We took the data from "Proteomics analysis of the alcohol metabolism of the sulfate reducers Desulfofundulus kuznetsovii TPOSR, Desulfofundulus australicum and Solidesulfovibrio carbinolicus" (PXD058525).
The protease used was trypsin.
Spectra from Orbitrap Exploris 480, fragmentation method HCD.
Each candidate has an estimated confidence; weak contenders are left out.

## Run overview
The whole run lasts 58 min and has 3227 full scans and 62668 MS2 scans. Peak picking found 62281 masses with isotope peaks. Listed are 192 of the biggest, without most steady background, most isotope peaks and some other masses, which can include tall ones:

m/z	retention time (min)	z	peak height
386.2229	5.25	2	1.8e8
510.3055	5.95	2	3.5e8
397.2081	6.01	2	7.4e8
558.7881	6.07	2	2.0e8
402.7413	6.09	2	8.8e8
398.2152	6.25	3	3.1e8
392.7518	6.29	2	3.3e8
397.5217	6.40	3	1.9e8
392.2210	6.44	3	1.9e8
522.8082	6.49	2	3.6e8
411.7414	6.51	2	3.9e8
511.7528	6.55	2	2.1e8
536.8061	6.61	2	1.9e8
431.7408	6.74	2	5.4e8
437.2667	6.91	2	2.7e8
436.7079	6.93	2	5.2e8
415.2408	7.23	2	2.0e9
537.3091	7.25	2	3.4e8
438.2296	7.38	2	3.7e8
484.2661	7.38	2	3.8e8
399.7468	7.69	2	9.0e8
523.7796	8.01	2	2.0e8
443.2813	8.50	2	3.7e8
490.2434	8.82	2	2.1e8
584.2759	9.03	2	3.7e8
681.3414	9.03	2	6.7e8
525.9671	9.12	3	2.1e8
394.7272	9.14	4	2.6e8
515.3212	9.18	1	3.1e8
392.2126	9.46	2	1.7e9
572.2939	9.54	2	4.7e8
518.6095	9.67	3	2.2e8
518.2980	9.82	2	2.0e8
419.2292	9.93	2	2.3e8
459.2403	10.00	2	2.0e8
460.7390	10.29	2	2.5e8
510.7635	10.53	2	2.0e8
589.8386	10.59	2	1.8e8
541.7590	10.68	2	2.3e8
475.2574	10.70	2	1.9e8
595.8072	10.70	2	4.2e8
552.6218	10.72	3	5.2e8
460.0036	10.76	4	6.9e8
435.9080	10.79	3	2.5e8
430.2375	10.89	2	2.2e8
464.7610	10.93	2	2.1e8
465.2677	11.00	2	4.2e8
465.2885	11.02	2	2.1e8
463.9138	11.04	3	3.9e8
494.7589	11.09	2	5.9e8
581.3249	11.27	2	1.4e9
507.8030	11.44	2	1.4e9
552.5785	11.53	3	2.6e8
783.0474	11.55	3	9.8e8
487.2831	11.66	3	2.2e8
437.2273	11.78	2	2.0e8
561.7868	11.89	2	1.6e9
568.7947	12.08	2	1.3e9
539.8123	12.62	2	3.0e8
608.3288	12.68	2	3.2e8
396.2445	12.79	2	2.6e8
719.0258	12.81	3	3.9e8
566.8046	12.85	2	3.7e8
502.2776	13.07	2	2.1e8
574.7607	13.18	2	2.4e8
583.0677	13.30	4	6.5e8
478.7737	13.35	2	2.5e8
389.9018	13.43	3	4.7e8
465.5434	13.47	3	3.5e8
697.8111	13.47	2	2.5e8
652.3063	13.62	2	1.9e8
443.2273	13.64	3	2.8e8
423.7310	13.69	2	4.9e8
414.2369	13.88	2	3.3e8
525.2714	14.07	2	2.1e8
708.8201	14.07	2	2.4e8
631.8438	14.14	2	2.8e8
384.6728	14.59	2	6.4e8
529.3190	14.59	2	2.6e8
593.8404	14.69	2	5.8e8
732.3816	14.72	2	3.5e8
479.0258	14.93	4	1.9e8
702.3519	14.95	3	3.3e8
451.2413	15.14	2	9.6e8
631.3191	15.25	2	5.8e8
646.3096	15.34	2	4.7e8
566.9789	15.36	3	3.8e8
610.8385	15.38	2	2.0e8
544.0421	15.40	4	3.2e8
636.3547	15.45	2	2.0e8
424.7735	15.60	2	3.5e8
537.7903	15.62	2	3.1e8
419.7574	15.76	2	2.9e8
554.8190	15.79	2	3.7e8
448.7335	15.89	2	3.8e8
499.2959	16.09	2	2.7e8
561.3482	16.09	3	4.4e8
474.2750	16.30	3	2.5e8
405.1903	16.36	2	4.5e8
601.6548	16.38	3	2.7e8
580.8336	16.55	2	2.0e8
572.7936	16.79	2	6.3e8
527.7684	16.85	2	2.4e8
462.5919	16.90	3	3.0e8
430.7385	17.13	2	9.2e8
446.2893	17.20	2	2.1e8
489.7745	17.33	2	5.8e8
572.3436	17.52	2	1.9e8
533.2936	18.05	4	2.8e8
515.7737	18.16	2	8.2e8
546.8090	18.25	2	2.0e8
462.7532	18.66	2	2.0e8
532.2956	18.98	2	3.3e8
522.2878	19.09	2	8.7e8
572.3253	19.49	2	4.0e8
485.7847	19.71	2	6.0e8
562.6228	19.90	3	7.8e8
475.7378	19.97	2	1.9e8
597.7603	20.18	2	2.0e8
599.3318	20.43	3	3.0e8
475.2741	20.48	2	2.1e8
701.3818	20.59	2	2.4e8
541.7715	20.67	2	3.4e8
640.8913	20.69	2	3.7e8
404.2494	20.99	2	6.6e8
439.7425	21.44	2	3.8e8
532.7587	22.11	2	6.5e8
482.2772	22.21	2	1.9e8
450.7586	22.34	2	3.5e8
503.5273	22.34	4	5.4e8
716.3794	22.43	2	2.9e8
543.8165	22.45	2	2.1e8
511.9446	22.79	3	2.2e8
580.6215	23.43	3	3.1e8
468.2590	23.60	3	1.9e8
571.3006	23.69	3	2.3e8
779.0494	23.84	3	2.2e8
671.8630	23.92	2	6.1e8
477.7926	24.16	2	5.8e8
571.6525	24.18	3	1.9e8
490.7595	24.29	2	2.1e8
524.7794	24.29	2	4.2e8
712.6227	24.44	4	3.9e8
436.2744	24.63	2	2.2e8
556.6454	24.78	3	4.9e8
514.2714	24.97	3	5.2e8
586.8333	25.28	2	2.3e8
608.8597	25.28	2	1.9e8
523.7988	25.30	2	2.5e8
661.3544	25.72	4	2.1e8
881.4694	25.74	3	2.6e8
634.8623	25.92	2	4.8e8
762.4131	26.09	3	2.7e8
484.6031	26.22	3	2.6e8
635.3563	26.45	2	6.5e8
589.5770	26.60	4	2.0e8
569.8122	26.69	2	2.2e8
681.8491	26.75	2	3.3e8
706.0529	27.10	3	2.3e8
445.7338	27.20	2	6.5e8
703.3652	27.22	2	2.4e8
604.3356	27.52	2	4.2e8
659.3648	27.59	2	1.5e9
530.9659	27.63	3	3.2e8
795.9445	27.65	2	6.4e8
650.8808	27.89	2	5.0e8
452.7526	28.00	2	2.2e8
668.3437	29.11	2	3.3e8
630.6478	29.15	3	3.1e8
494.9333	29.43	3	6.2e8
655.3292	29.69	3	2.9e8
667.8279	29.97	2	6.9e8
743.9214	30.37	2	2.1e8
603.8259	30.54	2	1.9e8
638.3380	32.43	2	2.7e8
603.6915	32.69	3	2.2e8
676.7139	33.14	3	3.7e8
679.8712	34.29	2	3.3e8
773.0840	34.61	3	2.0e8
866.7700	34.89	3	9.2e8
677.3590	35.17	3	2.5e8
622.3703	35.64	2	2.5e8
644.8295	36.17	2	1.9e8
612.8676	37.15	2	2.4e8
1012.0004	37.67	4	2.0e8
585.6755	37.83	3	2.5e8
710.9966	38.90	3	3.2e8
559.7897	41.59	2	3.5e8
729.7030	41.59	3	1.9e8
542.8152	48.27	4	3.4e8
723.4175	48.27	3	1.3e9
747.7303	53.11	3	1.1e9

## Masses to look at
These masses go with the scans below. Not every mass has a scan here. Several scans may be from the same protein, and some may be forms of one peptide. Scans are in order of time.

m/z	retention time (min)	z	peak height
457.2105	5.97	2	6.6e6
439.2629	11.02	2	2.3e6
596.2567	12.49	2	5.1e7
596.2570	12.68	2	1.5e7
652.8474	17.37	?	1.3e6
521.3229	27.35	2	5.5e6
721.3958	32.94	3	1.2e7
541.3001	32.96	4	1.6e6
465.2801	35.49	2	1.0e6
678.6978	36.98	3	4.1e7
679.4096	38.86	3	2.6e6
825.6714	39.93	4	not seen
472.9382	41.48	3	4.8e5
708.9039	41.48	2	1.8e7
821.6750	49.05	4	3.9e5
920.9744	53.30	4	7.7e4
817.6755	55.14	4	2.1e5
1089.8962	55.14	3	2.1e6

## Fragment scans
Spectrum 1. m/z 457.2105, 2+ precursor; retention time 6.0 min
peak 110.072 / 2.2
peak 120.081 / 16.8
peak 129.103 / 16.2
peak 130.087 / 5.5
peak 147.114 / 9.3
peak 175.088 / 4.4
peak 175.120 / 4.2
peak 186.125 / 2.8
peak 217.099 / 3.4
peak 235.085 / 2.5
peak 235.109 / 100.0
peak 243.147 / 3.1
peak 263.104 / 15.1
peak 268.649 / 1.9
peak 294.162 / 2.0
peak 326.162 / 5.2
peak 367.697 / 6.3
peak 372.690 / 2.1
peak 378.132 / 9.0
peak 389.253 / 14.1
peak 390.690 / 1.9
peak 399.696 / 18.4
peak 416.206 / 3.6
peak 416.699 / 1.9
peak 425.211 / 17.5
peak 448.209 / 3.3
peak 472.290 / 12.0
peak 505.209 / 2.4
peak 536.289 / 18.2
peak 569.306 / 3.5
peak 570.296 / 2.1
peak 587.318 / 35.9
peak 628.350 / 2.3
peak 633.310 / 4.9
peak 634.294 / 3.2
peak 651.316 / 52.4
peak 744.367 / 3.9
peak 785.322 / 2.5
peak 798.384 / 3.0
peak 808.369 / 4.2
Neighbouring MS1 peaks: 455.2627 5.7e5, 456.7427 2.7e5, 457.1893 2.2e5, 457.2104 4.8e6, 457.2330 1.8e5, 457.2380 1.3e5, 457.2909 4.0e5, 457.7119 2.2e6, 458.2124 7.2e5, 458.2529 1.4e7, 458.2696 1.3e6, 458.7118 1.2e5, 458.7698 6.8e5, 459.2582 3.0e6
Top candidate: DFDM(ox)GGKK
ID confidence: 99%
From: inorganic diphosphatase (C3Y92_11915, A0A4P6HRG7, Solidesulfovibrio carbinolicus)
Identified fragments: a2 (235.109) | y6 (651.316) | y6-CH4SO (587.318) | y7 2+ (399.696) | y5 (536.289) | precursor-CH4SO 2+ (425.211) | immonium F (120.081) | y1-H2O (129.103) | b2 (263.104) | y4 (389.253) | y5-CH4SO (472.290) | y1 (147.114) | b3 (378.132) | y7-CH4SO 2+ (367.697) | y1-NH3 (130.087) | y6 2+ (326.162) | y6-H2O (633.310) | precursor-H2O 2+ (448.209) | y6-NH3 (634.294) | internal GGK (243.147) | y7 (798.384) | internal GK (186.125) | y6-CH4SO 2+ (294.162) | y7-H2O 2+ (390.690) | y5 2+ (268.649)

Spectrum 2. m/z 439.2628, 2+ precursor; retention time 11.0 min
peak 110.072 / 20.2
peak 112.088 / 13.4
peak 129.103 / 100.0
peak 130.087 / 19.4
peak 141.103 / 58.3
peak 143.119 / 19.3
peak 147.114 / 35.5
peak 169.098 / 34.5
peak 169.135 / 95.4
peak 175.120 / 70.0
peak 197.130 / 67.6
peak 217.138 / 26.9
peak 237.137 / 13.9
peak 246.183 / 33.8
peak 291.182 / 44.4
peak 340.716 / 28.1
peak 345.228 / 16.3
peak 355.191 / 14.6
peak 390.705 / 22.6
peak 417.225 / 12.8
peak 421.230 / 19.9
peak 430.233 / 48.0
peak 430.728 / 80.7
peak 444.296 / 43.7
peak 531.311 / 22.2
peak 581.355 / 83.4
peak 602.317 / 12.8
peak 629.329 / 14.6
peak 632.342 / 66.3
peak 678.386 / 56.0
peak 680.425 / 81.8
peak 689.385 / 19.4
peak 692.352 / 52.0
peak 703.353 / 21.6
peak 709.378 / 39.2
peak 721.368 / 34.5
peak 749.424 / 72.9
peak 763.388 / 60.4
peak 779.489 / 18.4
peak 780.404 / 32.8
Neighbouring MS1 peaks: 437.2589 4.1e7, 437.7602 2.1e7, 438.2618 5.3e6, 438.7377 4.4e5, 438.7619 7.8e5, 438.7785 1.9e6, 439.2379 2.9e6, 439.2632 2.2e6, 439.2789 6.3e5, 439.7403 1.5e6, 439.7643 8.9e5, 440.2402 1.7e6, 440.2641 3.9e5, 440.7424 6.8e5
Top candidate: KAFGVEVK
ID confidence: 99%
From: inorganic diphosphatase (C3Y92_11915, A0A4P6HRG7, Solidesulfovibrio carbinolicus)
Identified fragments: y1-H2O (129.103) | y7 (749.424) | b6 (632.342) | y6 (678.386) | y1 (147.114) | y2 (246.183) | y5 (531.311) | y1-NH3 (130.087)

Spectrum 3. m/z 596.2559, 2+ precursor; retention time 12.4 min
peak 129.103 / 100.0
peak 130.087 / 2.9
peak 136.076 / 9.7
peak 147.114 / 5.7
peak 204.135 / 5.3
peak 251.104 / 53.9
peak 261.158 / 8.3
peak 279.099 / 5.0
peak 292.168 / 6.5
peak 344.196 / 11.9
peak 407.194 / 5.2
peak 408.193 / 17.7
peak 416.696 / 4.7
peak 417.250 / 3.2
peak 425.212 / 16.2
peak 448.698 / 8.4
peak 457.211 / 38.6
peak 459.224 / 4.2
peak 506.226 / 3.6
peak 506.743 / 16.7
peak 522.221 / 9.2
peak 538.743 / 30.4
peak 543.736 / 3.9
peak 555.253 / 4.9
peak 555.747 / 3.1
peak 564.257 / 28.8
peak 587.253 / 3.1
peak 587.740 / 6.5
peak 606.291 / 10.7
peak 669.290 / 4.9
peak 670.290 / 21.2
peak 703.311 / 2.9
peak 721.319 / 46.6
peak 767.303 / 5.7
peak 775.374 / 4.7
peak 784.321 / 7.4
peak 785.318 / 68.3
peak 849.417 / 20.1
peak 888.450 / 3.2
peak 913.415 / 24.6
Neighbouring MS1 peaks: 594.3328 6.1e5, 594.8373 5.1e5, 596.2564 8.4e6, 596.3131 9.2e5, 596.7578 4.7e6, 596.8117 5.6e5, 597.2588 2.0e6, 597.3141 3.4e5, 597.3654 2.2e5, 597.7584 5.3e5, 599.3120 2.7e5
Top candidate: DYKDFDM(ox)GGK
ID confidence: 99%
From: inorganic diphosphatase (C3Y92_11915, A0A4P6HRG7, Solidesulfovibrio carbinolicus)
Identified fragments: y1-H2O (129.103) | y7 (785.318) | a2 (251.104) | y7-CH4SO (721.319) | y8 2+ (457.211) | y9 2+ (538.743) | precursor-CH4SO 2+ (564.257) | y8 (913.415) | y6 (670.290) | y8-CH4SO (849.417) | y4 (408.193) | y9-CH4SO 2+ (506.743) | y8-CH4SO 2+ (425.212) | y4-CH4SO (344.196) | y6-CH4SO (606.291) | immonium Y (136.076) | b4 (522.221) | y8-NH3 2+ (448.698) | y3 (261.158) | b6 (784.321) | internal YK (292.168) | precursor-NH3 2+ (587.740) | y1 (147.114) | y2 (204.135) | b3 (407.194) | b2 (279.099) | b5 (669.290) | y5-CH4SO (459.224) | internal KDFD (506.226) | precursor-H2O 2+ (587.253) | y1-NH3 (130.087)

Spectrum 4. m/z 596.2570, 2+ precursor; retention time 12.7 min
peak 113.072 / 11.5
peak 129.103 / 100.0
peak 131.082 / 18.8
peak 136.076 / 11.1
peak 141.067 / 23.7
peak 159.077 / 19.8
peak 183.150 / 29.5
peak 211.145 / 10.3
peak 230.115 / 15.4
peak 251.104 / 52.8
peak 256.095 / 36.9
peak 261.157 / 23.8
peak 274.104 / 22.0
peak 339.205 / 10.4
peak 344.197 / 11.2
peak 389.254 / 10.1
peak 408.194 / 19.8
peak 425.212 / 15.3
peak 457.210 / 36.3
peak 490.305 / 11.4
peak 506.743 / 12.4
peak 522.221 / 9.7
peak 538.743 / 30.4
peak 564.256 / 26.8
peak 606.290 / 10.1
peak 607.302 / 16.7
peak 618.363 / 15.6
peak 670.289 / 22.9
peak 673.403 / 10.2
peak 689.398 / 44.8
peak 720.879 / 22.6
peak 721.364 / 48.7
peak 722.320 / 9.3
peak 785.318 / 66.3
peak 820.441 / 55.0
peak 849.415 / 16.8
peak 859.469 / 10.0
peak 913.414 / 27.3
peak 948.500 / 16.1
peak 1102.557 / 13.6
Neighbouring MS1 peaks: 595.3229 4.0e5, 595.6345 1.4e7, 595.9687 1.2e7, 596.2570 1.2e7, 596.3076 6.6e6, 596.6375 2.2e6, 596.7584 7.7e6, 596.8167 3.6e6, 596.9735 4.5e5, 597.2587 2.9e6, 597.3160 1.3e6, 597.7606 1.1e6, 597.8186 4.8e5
The same precursor as scan 3 and at about the same time. Recurring here: that scan's b4, y3, y4, y6, y7, y8, y8 2+ and y9 2+.
Top candidate: DYKDFDM(ox)GGK
ID confidence: 99%
From: inorganic diphosphatase (C3Y92_11915, A0A4P6HRG7, Solidesulfovibrio carbinolicus)
Identified fragments: y1-H2O (129.103) | y7 (785.318) | a2 (251.104) | y8 2+ (457.210) | y9 2+ (538.743) | y8 (913.414) | precursor-CH4SO 2+ (564.256) | y3 (261.157) | y6 (670.289) | y4 (408.194) | y8-CH4SO (849.415) | y8-CH4SO 2+ (425.212) | y9-CH4SO 2+ (506.743) | y4-CH4SO (344.197) | immonium Y (136.076) | y6-CH4SO (606.290) | b4 (522.221)
Likely also present: GTDAPIQNEADNGLKNK, 3+, precursor 595.63. Ions: b2 (159.077) | b3 (274.104) | y3 (389.254) | y6 (673.403) | y8 (859.469) | y10 (1102.557)

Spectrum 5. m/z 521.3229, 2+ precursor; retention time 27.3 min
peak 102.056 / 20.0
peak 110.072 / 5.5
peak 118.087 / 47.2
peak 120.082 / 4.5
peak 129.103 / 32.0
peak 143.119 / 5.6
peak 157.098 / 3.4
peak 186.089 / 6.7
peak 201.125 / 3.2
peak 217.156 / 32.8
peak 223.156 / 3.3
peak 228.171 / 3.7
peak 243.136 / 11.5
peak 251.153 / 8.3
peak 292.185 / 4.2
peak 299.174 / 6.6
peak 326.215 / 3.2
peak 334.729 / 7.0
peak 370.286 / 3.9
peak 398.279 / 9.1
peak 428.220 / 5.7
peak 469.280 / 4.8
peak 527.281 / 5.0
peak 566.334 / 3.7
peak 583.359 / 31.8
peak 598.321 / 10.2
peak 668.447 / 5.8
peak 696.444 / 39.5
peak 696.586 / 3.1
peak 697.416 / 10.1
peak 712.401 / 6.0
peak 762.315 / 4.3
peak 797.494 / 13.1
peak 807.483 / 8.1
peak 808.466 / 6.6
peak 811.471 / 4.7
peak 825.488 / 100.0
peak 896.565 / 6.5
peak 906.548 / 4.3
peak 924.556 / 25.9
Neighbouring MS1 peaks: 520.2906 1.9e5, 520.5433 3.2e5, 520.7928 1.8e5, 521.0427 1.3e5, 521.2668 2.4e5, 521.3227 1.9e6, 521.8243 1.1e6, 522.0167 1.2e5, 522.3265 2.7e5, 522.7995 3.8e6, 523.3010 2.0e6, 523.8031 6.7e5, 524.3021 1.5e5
Top candidate: KVGIGQLEVV
ID confidence: 99%
From: inorganic diphosphatase (C3Y92_11915, A0A4P6HRG7, Solidesulfovibrio carbinolicus)
Identified fragments: b8 (825.488) | y1 (118.087) | b7 (696.444) | y2 (217.156) | internal VG-CO (129.103) | b6 (583.359) | b9 (924.556) | immonium E (102.056) | a8 (797.494) | internal LE (243.136) | b4 (398.279) | b8-H2O (807.483) | internal GQ (186.089) | b8-NH3 (808.466) | internal IGQ (299.174) | a9 (896.565) | a7 (668.447) | internal GQLE (428.220) | b9-H2O (906.548) | b6 2+ (292.185) | a4 (370.286) | b2 (228.171) | b6-NH3 (566.334) | internal VG (157.098)

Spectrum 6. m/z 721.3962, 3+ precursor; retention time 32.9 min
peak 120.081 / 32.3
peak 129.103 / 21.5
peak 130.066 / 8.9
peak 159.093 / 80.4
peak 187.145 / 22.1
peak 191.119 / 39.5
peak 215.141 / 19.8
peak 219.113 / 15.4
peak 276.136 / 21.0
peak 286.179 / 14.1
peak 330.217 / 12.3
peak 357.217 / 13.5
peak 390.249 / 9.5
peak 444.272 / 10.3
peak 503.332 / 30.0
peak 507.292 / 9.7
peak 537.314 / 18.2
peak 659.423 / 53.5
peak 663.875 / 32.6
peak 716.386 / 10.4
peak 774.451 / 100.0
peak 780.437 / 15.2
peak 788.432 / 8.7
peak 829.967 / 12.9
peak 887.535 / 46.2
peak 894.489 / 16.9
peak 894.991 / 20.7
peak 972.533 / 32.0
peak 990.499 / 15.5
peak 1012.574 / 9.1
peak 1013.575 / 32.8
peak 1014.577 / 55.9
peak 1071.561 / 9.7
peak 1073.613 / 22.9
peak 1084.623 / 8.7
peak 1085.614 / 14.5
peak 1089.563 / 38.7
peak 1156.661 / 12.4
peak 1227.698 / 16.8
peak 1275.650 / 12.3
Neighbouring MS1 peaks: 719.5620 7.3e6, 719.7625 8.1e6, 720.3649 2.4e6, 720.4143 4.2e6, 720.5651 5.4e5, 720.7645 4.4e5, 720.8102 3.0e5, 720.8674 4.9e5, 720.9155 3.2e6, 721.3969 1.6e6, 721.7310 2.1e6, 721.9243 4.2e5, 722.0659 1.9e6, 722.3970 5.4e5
Top candidate: AFGVEVKGDSVWLDGVLSRK
ID confidence: 99%
From: inorganic diphosphatase (C3Y92_11915, A0A4P6HRG7, Solidesulfovibrio carbinolicus)
Identified fragments: y7 (774.451) | immonium W (159.093) | y6 (659.423) | y8 (887.535) | a2 (191.119) | b11 (1089.563) | immonium F (120.081) | y18 2+ (972.533) | y4 (503.332) | y9 (1073.613) | y1-H2O (129.103) | b3 (276.136) | y16 2+ isotope (894.991) | y9 2+ (537.314) | y16 2+ (894.489) | b10 (990.499) | b2 (219.113) | y14 2+ (780.437) | internal EVK (357.217) | y15 2+ (829.967) | b12 (1275.650) | y6 2+ (330.217) | y13 2+ (716.386) | y8 2+ (444.272) | b11-H2O (1071.561) | y3 (390.249) | b8 (788.432)

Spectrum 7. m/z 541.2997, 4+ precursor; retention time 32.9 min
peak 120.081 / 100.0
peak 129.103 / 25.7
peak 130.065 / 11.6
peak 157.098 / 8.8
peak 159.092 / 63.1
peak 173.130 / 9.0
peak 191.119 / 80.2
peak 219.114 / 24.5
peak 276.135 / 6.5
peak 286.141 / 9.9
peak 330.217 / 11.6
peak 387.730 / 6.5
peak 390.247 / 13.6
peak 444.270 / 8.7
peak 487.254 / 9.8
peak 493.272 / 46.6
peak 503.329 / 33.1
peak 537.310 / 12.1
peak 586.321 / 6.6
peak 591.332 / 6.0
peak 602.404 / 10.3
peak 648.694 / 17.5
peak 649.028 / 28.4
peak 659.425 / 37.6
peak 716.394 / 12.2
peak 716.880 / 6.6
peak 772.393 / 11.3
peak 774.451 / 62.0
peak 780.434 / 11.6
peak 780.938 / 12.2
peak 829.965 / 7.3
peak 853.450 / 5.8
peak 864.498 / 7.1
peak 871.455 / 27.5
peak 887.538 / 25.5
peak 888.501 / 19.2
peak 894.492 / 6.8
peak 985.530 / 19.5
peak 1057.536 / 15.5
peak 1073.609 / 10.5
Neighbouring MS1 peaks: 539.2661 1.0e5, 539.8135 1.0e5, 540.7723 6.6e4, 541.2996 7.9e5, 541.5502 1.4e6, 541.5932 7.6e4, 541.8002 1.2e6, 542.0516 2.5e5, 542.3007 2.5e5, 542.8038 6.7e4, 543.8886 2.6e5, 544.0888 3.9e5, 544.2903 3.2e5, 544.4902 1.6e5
Same neutral mass as scan 6, at another charge and at about the same time. Shared peaks include scan 6's y8, y8 2+, y9, y9 2+, y13 2+, y14 2+, y15 2+ and y16 2+.
Top candidate: AFGVEVKGDSVWLDGVLSRK
ID confidence: 99%
From: inorganic diphosphatase (C3Y92_11915, A0A4P6HRG7, Solidesulfovibrio carbinolicus)
Identified fragments: immonium F (120.081) | a2 (191.119) | immonium W (159.092) | y7 (774.451) | y6 (659.425) | y4 (503.329) | y18 3+ isotope (649.028) | y1-H2O (129.103) | y8 (887.538) | b2 (219.114) | y18 3+ (648.694) | y3 (390.247) | y13 2+ (716.394) | y14 2+ isotope (780.938) | y9 2+ (537.310) | y14 2+ (780.434) | y6 2+ (330.217) | y9 (1073.609) | y5 (602.404) | internal GVE (286.141) | internal GV (157.098) | y8 2+ (444.270) | y15 2+ (829.965) | y16 2+ (894.492) | b3 (276.135) | y7 2+ (387.730)

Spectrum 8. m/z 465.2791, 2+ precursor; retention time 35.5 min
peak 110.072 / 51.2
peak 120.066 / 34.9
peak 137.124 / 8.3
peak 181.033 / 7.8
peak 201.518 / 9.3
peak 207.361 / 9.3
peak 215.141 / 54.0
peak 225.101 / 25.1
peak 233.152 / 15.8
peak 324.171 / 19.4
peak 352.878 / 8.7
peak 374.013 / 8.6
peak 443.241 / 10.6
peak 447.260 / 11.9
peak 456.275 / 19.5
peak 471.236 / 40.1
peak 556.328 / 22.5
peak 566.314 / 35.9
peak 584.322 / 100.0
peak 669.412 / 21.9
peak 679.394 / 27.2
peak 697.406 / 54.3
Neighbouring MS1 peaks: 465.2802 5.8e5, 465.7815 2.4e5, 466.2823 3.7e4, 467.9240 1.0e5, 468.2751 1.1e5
Top candidate: HSVFLLLT
ID confidence: 99%
From: inorganic diphosphatase (C3Y92_11915, A0A4P6HRG7, Solidesulfovibrio carbinolicus)
Identified fragments: b5 (584.322) | b6 (697.406) | y2-H2O (215.141) | immonium H (110.072) | b4 (471.236) | b5-H2O (566.314) | y1 (120.066) | b6-H2O (679.394) | b2 (225.101) | a5 (556.328) | a6 (669.412) | precursor-H2O 2+ (456.275) | b3 (324.171) | y2 (233.152) | internal SVFL (447.260) | a4 (443.241)

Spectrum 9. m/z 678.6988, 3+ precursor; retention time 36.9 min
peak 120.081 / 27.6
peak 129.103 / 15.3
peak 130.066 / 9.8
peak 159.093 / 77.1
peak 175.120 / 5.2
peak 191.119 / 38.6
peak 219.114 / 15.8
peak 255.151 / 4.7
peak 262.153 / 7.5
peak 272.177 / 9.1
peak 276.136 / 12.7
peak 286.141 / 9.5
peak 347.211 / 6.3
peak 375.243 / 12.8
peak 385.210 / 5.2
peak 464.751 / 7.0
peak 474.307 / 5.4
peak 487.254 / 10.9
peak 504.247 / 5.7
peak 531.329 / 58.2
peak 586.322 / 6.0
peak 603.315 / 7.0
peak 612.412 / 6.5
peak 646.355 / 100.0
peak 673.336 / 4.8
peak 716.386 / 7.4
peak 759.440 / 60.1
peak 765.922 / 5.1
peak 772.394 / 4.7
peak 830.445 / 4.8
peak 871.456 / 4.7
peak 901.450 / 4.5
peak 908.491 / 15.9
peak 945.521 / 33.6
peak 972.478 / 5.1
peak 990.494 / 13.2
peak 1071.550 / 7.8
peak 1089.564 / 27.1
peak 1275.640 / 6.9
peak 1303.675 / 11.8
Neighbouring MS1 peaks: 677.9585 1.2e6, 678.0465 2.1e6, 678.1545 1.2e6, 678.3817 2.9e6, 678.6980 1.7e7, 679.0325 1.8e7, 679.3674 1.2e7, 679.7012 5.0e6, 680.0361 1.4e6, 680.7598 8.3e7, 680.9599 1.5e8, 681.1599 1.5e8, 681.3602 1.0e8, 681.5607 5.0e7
Relative to scan 6, this peptide measures about 128.09 Da lighter. Shared peaks include scan 6's b2, b3, b10, b11 and b12. Moved by the same mass: that scan's y3 to 262.153 (y2 here), y6 to 531.329 (y5 here), y7 to 646.355 (y6 here), y8 to 759.440 (y7 here), y9 to 945.521 (y8 here).
Top candidate: AFGVEVKGDSVWLDGVLSR
ID confidence: 99%
From: inorganic diphosphatase (C3Y92_11915, A0A4P6HRG7, Solidesulfovibrio carbinolicus)
Identified fragments: y6 (646.355) | immonium W (159.093) | y7 (759.440) | y5 (531.329) | a2 (191.119) | y8 (945.521) | immonium F (120.081) | b11 (1089.564) | y17 2+ (908.491) | b2 (219.114) | b10 (990.494) | b3 (276.136) | y12 (1303.675) | internal GVE (286.141) | b11-H2O (1071.550) | y2 (262.153) | y13 2+ (716.386) | y8-NH3 2+ (464.751) | b6 (603.315) | b12 (1275.640) | b5 (504.247) | y4 (474.307) | internal GVEV (385.210) | y1 (175.120) | b10-H2O (972.478) | y14 2+ (765.922) | y15 2+ (830.445) | y16-NH3 2+ (871.456)

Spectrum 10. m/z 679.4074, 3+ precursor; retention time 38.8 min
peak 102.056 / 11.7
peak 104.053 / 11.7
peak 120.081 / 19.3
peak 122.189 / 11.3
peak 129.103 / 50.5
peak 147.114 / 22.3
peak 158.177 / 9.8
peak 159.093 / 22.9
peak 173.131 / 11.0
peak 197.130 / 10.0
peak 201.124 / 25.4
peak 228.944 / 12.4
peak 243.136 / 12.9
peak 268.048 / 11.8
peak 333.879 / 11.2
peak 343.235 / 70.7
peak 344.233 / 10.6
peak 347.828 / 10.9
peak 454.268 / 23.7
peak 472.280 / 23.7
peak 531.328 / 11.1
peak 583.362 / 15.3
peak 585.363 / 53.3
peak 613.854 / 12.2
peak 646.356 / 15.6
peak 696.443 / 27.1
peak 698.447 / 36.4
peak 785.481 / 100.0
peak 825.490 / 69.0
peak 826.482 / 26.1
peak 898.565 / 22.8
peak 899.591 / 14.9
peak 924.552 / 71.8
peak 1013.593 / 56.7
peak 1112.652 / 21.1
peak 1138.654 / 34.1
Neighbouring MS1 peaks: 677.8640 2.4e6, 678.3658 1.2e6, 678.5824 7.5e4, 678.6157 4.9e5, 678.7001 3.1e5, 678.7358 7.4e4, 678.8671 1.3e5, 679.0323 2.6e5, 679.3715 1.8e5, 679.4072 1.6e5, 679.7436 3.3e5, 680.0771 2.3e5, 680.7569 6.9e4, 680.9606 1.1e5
Compared with scan 5, this peptide measures about 994.57 Da heavier. Shared peaks include scan 5's b6, b7, b8 and b9. Shifted by that mass: that scan's y1 to 1112.652 (y10 here).
Top candidate: KVGIGQLEVVDLSILEPVK
ID confidence: 99%
From: inorganic diphosphatase (C3Y92_11915, A0A4P6HRG7, Solidesulfovibrio carbinolicus)
Identified fragments: y7 (785.481) | b9 (924.552) | y3 (343.235) | b8 (825.490) | y9 (1013.593) | y5 (585.363) | y1-H2O (129.103) | y6 (698.447) | b11 (1138.654) | b7 (696.443) | internal LS (201.124) | y4 (472.280) | y4-H2O (454.268) | y8 (898.565) | y1 (147.114) | y10 (1112.652) | b6 (583.362) | internal LE (243.136) | immonium E (102.056) | internal LS-CO (173.131) | internal PV (197.130)

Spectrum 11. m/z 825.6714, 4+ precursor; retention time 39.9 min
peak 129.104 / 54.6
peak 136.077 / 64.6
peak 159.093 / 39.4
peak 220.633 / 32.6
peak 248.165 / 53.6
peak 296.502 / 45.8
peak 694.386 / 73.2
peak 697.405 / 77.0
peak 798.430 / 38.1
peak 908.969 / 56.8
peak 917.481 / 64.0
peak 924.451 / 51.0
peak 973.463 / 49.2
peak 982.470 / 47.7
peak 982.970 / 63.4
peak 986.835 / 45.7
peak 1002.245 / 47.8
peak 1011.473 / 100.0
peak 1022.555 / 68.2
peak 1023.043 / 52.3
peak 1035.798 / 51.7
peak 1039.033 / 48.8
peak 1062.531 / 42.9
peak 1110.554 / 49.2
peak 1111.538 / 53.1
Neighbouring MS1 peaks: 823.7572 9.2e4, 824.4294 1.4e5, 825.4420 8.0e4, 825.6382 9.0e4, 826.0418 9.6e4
Top candidate: HSVFLLLTDIM(ox)KEGSEM(ox)LIVSDDPSYVTK
ID confidence: 90%
From: inorganic diphosphatase (C3Y92_11915, A0A4P6HRG7, Solidesulfovibrio carbinolicus)
Identified fragments: y9 (1011.473) | b6 (697.405) | y6 (694.386) | immonium Y (136.077) | b16 2+ (908.969) | y1-H2O (129.104) | y2 (248.165) | y8 (924.451) | y10 (1110.554) | b18 2+ (1039.033)

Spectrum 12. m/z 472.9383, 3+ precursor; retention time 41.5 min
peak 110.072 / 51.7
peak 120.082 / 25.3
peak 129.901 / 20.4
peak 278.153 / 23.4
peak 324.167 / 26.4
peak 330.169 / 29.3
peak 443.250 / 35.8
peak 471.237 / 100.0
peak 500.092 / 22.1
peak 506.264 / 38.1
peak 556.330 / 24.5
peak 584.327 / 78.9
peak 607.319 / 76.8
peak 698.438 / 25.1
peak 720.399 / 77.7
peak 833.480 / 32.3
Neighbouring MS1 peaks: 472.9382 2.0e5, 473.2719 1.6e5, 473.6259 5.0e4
Against scan 8, the neutral mass is about 487.25 Da heavier. The peaks in common include scan 8's b3, b4 and b5. Shifted by that mass: that scan's y1 to 607.319 (y5 here), y2 to 720.399 (y6 here).
Top candidate: HSVFLLLTDIMK
ID confidence: 99%
From: inorganic diphosphatase (C3Y92_11915, A0A4P6HRG7, Solidesulfovibrio carbinolicus)
Identified fragments: b4 (471.237) | b5 (584.327) | y6 (720.399) | y5 (607.319) | immonium H (110.072) | y4 (506.264) | internal LLTD (443.250) | y7 (833.480) | internal LTD (330.169) | b3 (324.167) | immonium F (120.082) | y2 (278.153)

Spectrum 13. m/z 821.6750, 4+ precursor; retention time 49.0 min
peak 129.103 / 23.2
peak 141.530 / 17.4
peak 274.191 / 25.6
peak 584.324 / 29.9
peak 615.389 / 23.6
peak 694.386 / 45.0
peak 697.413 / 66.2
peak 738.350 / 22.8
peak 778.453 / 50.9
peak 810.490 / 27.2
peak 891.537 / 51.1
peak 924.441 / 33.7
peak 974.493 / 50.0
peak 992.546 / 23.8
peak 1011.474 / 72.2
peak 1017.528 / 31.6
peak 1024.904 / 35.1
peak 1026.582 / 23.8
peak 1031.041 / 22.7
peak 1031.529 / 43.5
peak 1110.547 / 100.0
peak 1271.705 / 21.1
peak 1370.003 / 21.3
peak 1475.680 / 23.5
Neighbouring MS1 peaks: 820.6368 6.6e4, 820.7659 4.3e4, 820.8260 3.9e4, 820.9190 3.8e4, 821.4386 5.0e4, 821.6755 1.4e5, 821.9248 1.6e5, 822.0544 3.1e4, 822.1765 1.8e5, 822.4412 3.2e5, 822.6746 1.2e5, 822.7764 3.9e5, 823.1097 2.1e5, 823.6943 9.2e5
Compared with scan 11, the neutral mass is about 15.99 Da lighter. Shared peaks include scan 11's b6, y6, y8, y9 and y10. Shifted by that mass, divided by the ion's charge: that scan's b18 2+ to 1031.041.
Top candidate: HSVFLLLTDIM(ox)KEGSEMLIVSDDPSYVTK
ID confidence: 55%
Not ruled out: HSVFLLLTDIMKEGSEM(ox)LIVSDDPSYVTK (35%)
Localization is not certain.
From: inorganic diphosphatase (C3Y92_11915, A0A4P6HRG7, Solidesulfovibrio carbinolicus)
Identified fragments, taking the likeliest candidate: y10 (1110.547) | y9 (1011.474) | b6 (697.413) | b17 2+ (974.493) | y6 (694.386) | y8 (924.441) | b5 (584.324) | b7 (810.490) | b9 (1026.582) | y1-H2O (129.103) | b18 2+ (1031.041)

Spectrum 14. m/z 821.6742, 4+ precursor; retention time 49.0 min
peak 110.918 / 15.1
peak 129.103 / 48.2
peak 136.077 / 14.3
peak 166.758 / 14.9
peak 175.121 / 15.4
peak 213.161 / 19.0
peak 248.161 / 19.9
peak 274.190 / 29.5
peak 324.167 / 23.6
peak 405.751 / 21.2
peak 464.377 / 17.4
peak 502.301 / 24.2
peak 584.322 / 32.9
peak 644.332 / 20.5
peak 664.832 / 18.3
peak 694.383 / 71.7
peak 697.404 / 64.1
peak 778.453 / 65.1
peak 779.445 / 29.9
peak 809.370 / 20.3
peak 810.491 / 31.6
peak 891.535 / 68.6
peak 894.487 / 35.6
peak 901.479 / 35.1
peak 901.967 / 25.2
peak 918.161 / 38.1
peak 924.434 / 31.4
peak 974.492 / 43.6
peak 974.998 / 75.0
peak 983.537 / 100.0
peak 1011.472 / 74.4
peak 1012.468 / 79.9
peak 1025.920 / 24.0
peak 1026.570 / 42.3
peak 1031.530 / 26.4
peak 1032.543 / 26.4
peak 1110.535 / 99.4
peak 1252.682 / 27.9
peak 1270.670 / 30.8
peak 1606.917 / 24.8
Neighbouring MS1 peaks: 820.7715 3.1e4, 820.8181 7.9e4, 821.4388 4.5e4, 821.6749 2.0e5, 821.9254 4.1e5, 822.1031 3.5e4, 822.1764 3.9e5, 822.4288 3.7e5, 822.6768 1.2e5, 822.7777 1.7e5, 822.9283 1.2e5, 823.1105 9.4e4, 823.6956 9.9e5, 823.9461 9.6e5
Against scan 11, this peptide measures about 15.99 Da lighter. Shared peaks include that scan's b6, y2, y6, y8, y9 and y10.
Top candidate: HSVFLLLTDIMKEGSEM(ox)LIVSDDPSYVTK
ID confidence: 55%
Not ruled out: HSVFLLLTDIM(ox)KEGSEMLIVSDDPSYVTK (35%)
Localization is not certain.
From: inorganic diphosphatase (C3Y92_11915, A0A4P6HRG7, Solidesulfovibrio carbinolicus)
Identified fragments, taking the likeliest candidate: y10 (1110.535) | y9 isotope (1012.468) | b17 2+ isotope (974.998) | y9 (1011.472) | y6 (694.383) | b6 (697.404) | y1-H2O (129.103) | b17 2+ (974.492) | b9 (1026.570) | b5 (584.322) | b7 (810.491) | y8 (924.434) | b11-H2O (1252.682) | b3 (324.167) | b7 2+ (405.751) | y2 (248.161) | internal IV (213.161) | immonium Y (136.077)

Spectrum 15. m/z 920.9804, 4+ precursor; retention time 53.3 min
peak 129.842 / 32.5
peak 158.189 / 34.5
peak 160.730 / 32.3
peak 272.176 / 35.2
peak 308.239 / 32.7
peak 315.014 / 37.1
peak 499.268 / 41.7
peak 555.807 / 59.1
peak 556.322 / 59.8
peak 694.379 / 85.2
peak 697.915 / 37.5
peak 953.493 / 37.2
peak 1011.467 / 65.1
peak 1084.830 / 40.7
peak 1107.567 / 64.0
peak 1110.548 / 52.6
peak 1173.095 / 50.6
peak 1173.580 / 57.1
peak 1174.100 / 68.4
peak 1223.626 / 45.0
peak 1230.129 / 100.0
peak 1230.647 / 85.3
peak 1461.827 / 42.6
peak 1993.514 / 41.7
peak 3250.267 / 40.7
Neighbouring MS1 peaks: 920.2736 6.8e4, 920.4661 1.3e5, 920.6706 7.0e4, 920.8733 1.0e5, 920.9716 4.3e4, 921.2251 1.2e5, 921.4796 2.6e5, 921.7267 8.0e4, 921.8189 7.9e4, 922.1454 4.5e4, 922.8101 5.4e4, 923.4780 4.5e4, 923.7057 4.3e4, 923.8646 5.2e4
Compared with scan 11, the neutral mass is about 381.24 Da heavier. Recurring here: scan 11's y6, y9 and y10.
Top candidate: AEGRHSVFLLLTDIMKEGSEMLIVSDDPSYVTK
ID confidence: 90%
From: inorganic diphosphatase (C3Y92_11915, A0A4P6HRG7, Solidesulfovibrio carbinolicus)
Identified fragments: y6 (694.379) | y9 (1011.467) | b20 2+ (1107.567) | b10 2+ (555.807) | y10 (1110.548) | b21 2+ (1173.095) | y11 (1223.626) | b9 2+ (499.268)

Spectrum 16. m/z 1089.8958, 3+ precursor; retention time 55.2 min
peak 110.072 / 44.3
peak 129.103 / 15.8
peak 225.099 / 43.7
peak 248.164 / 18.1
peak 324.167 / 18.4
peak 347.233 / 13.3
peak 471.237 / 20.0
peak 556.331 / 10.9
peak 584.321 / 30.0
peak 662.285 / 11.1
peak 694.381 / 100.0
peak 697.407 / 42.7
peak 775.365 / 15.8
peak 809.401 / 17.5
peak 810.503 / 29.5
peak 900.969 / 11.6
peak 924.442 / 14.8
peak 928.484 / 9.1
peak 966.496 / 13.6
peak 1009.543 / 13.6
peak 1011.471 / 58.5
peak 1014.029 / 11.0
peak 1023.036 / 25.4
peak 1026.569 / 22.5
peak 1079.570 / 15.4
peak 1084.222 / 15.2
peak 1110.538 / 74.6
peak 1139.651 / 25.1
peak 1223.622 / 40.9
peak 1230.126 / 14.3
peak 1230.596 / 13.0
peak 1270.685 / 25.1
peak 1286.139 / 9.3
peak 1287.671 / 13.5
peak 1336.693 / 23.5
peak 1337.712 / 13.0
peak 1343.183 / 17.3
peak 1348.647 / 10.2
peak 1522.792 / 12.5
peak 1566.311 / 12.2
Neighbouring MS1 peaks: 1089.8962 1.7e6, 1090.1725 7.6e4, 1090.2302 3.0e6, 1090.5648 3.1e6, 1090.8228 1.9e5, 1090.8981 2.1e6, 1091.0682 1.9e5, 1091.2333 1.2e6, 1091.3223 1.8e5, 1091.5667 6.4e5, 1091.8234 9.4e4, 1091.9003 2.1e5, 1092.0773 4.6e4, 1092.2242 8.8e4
Compared with scan 11, the neutral mass is about 31.99 Da lighter. The peaks in common include scan 11's b6, y2, y6, y8, y9 and y10. Moved by the same mass, divided by the ion's charge: scan 11's b18 2+ to 1023.036.
Top candidate: HSVFLLLTDIMKEGSEMLIVSDDPSYVTK
ID confidence: 99%
From: inorganic diphosphatase (C3Y92_11915, A0A4P6HRG7, Solidesulfovibrio carbinolicus)
Identified fragments: y6 (694.381) | y10 (1110.538) | y9 (1011.471) | immonium H (110.072) | b2 (225.099) | b6 (697.407) | y11 (1223.622) | b5 (584.321) | b7 (810.503) | b18 2+ (1023.036) | b10 (1139.651) | b11 (1270.685) | y12 (1336.693) | b9 (1026.569) | b4 (471.237) | b3 (324.167) | y2 (248.164) | y7 (809.401) | y1-H2O (129.103) | b19 2+ (1079.570) | precursor-NH3 3+ (1084.222) | y8 (924.442) | b22 2+ (1230.126) | b17 2+ (966.496) | b23 2+ (1287.671) | y3 (347.233) | b16 2+ (900.969) | b18-H2O 2+ (1014.029) | a5 (556.331) | y23 2+ (1286.139)

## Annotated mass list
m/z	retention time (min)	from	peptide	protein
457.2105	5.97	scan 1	DFDM(ox)GGKK	inorganic diphosphatase (A0A4P6HRG7)
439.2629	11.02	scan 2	KAFGVEVK	inorganic diphosphatase (A0A4P6HRG7)
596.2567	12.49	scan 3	DYKDFDM(ox)GGK	inorganic diphosphatase (A0A4P6HRG7)
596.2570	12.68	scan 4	DYKDFDM(ox)GGK	inorganic diphosphatase (A0A4P6HRG7)
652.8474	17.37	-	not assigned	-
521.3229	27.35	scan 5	KVGIGQLEVV	inorganic diphosphatase (A0A4P6HRG7)
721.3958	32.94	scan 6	AFGVEVKGDSVWLDGVLSRK	inorganic diphosphatase (A0A4P6HRG7)
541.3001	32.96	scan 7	AFGVEVKGDSVWLDGVLSRK	inorganic diphosphatase (A0A4P6HRG7)
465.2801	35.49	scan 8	HSVFLLLT	inorganic diphosphatase (A0A4P6HRG7)
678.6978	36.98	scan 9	AFGVEVKGDSVWLDGVLSR	inorganic diphosphatase (A0A4P6HRG7)
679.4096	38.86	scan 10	KVGIGQLEVVDLSILEPVK	inorganic diphosphatase (A0A4P6HRG7)
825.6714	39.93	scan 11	HSVFLLLTDIM(ox)KEGSEM(ox)LIVSDDPSYVTK	inorganic diphosphatase (A0A4P6HRG7)
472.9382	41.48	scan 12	HSVFLLLTDIMK	inorganic diphosphatase (A0A4P6HRG7)
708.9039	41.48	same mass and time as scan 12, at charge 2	HSVFLLLTDIMK	inorganic diphosphatase (A0A4P6HRG7)
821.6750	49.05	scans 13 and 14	HSVFLLLTDIMKEGSEM(ox)LIVSDDPSYVTK (site uncertain)	inorganic diphosphatase (A0A4P6HRG7)
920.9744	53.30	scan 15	AEGRHSVFLLLTDIMKEGSEMLIVSDDPSYVTK	inorganic diphosphatase (A0A4P6HRG7)
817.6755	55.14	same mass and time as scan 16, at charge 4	HSVFLLLTDIMKEGSEMLIVSDDPSYVTK	inorganic diphosphatase (A0A4P6HRG7)
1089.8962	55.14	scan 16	HSVFLLLTDIMKEGSEMLIVSDDPSYVTK	inorganic diphosphatase (A0A4P6HRG7)

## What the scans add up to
- Scans 1, 2, 3, 4, 5, 6, 7, 8, 9, 10, 11, 12, 13, 14, 15 and 16: 11 peptides of inorganic diphosphatase (C3Y92_11915, A0A4P6HRG7, Solidesulfovibrio carbinolicus). These scans cover residues 202-230 and 242-294 of its 306 residues.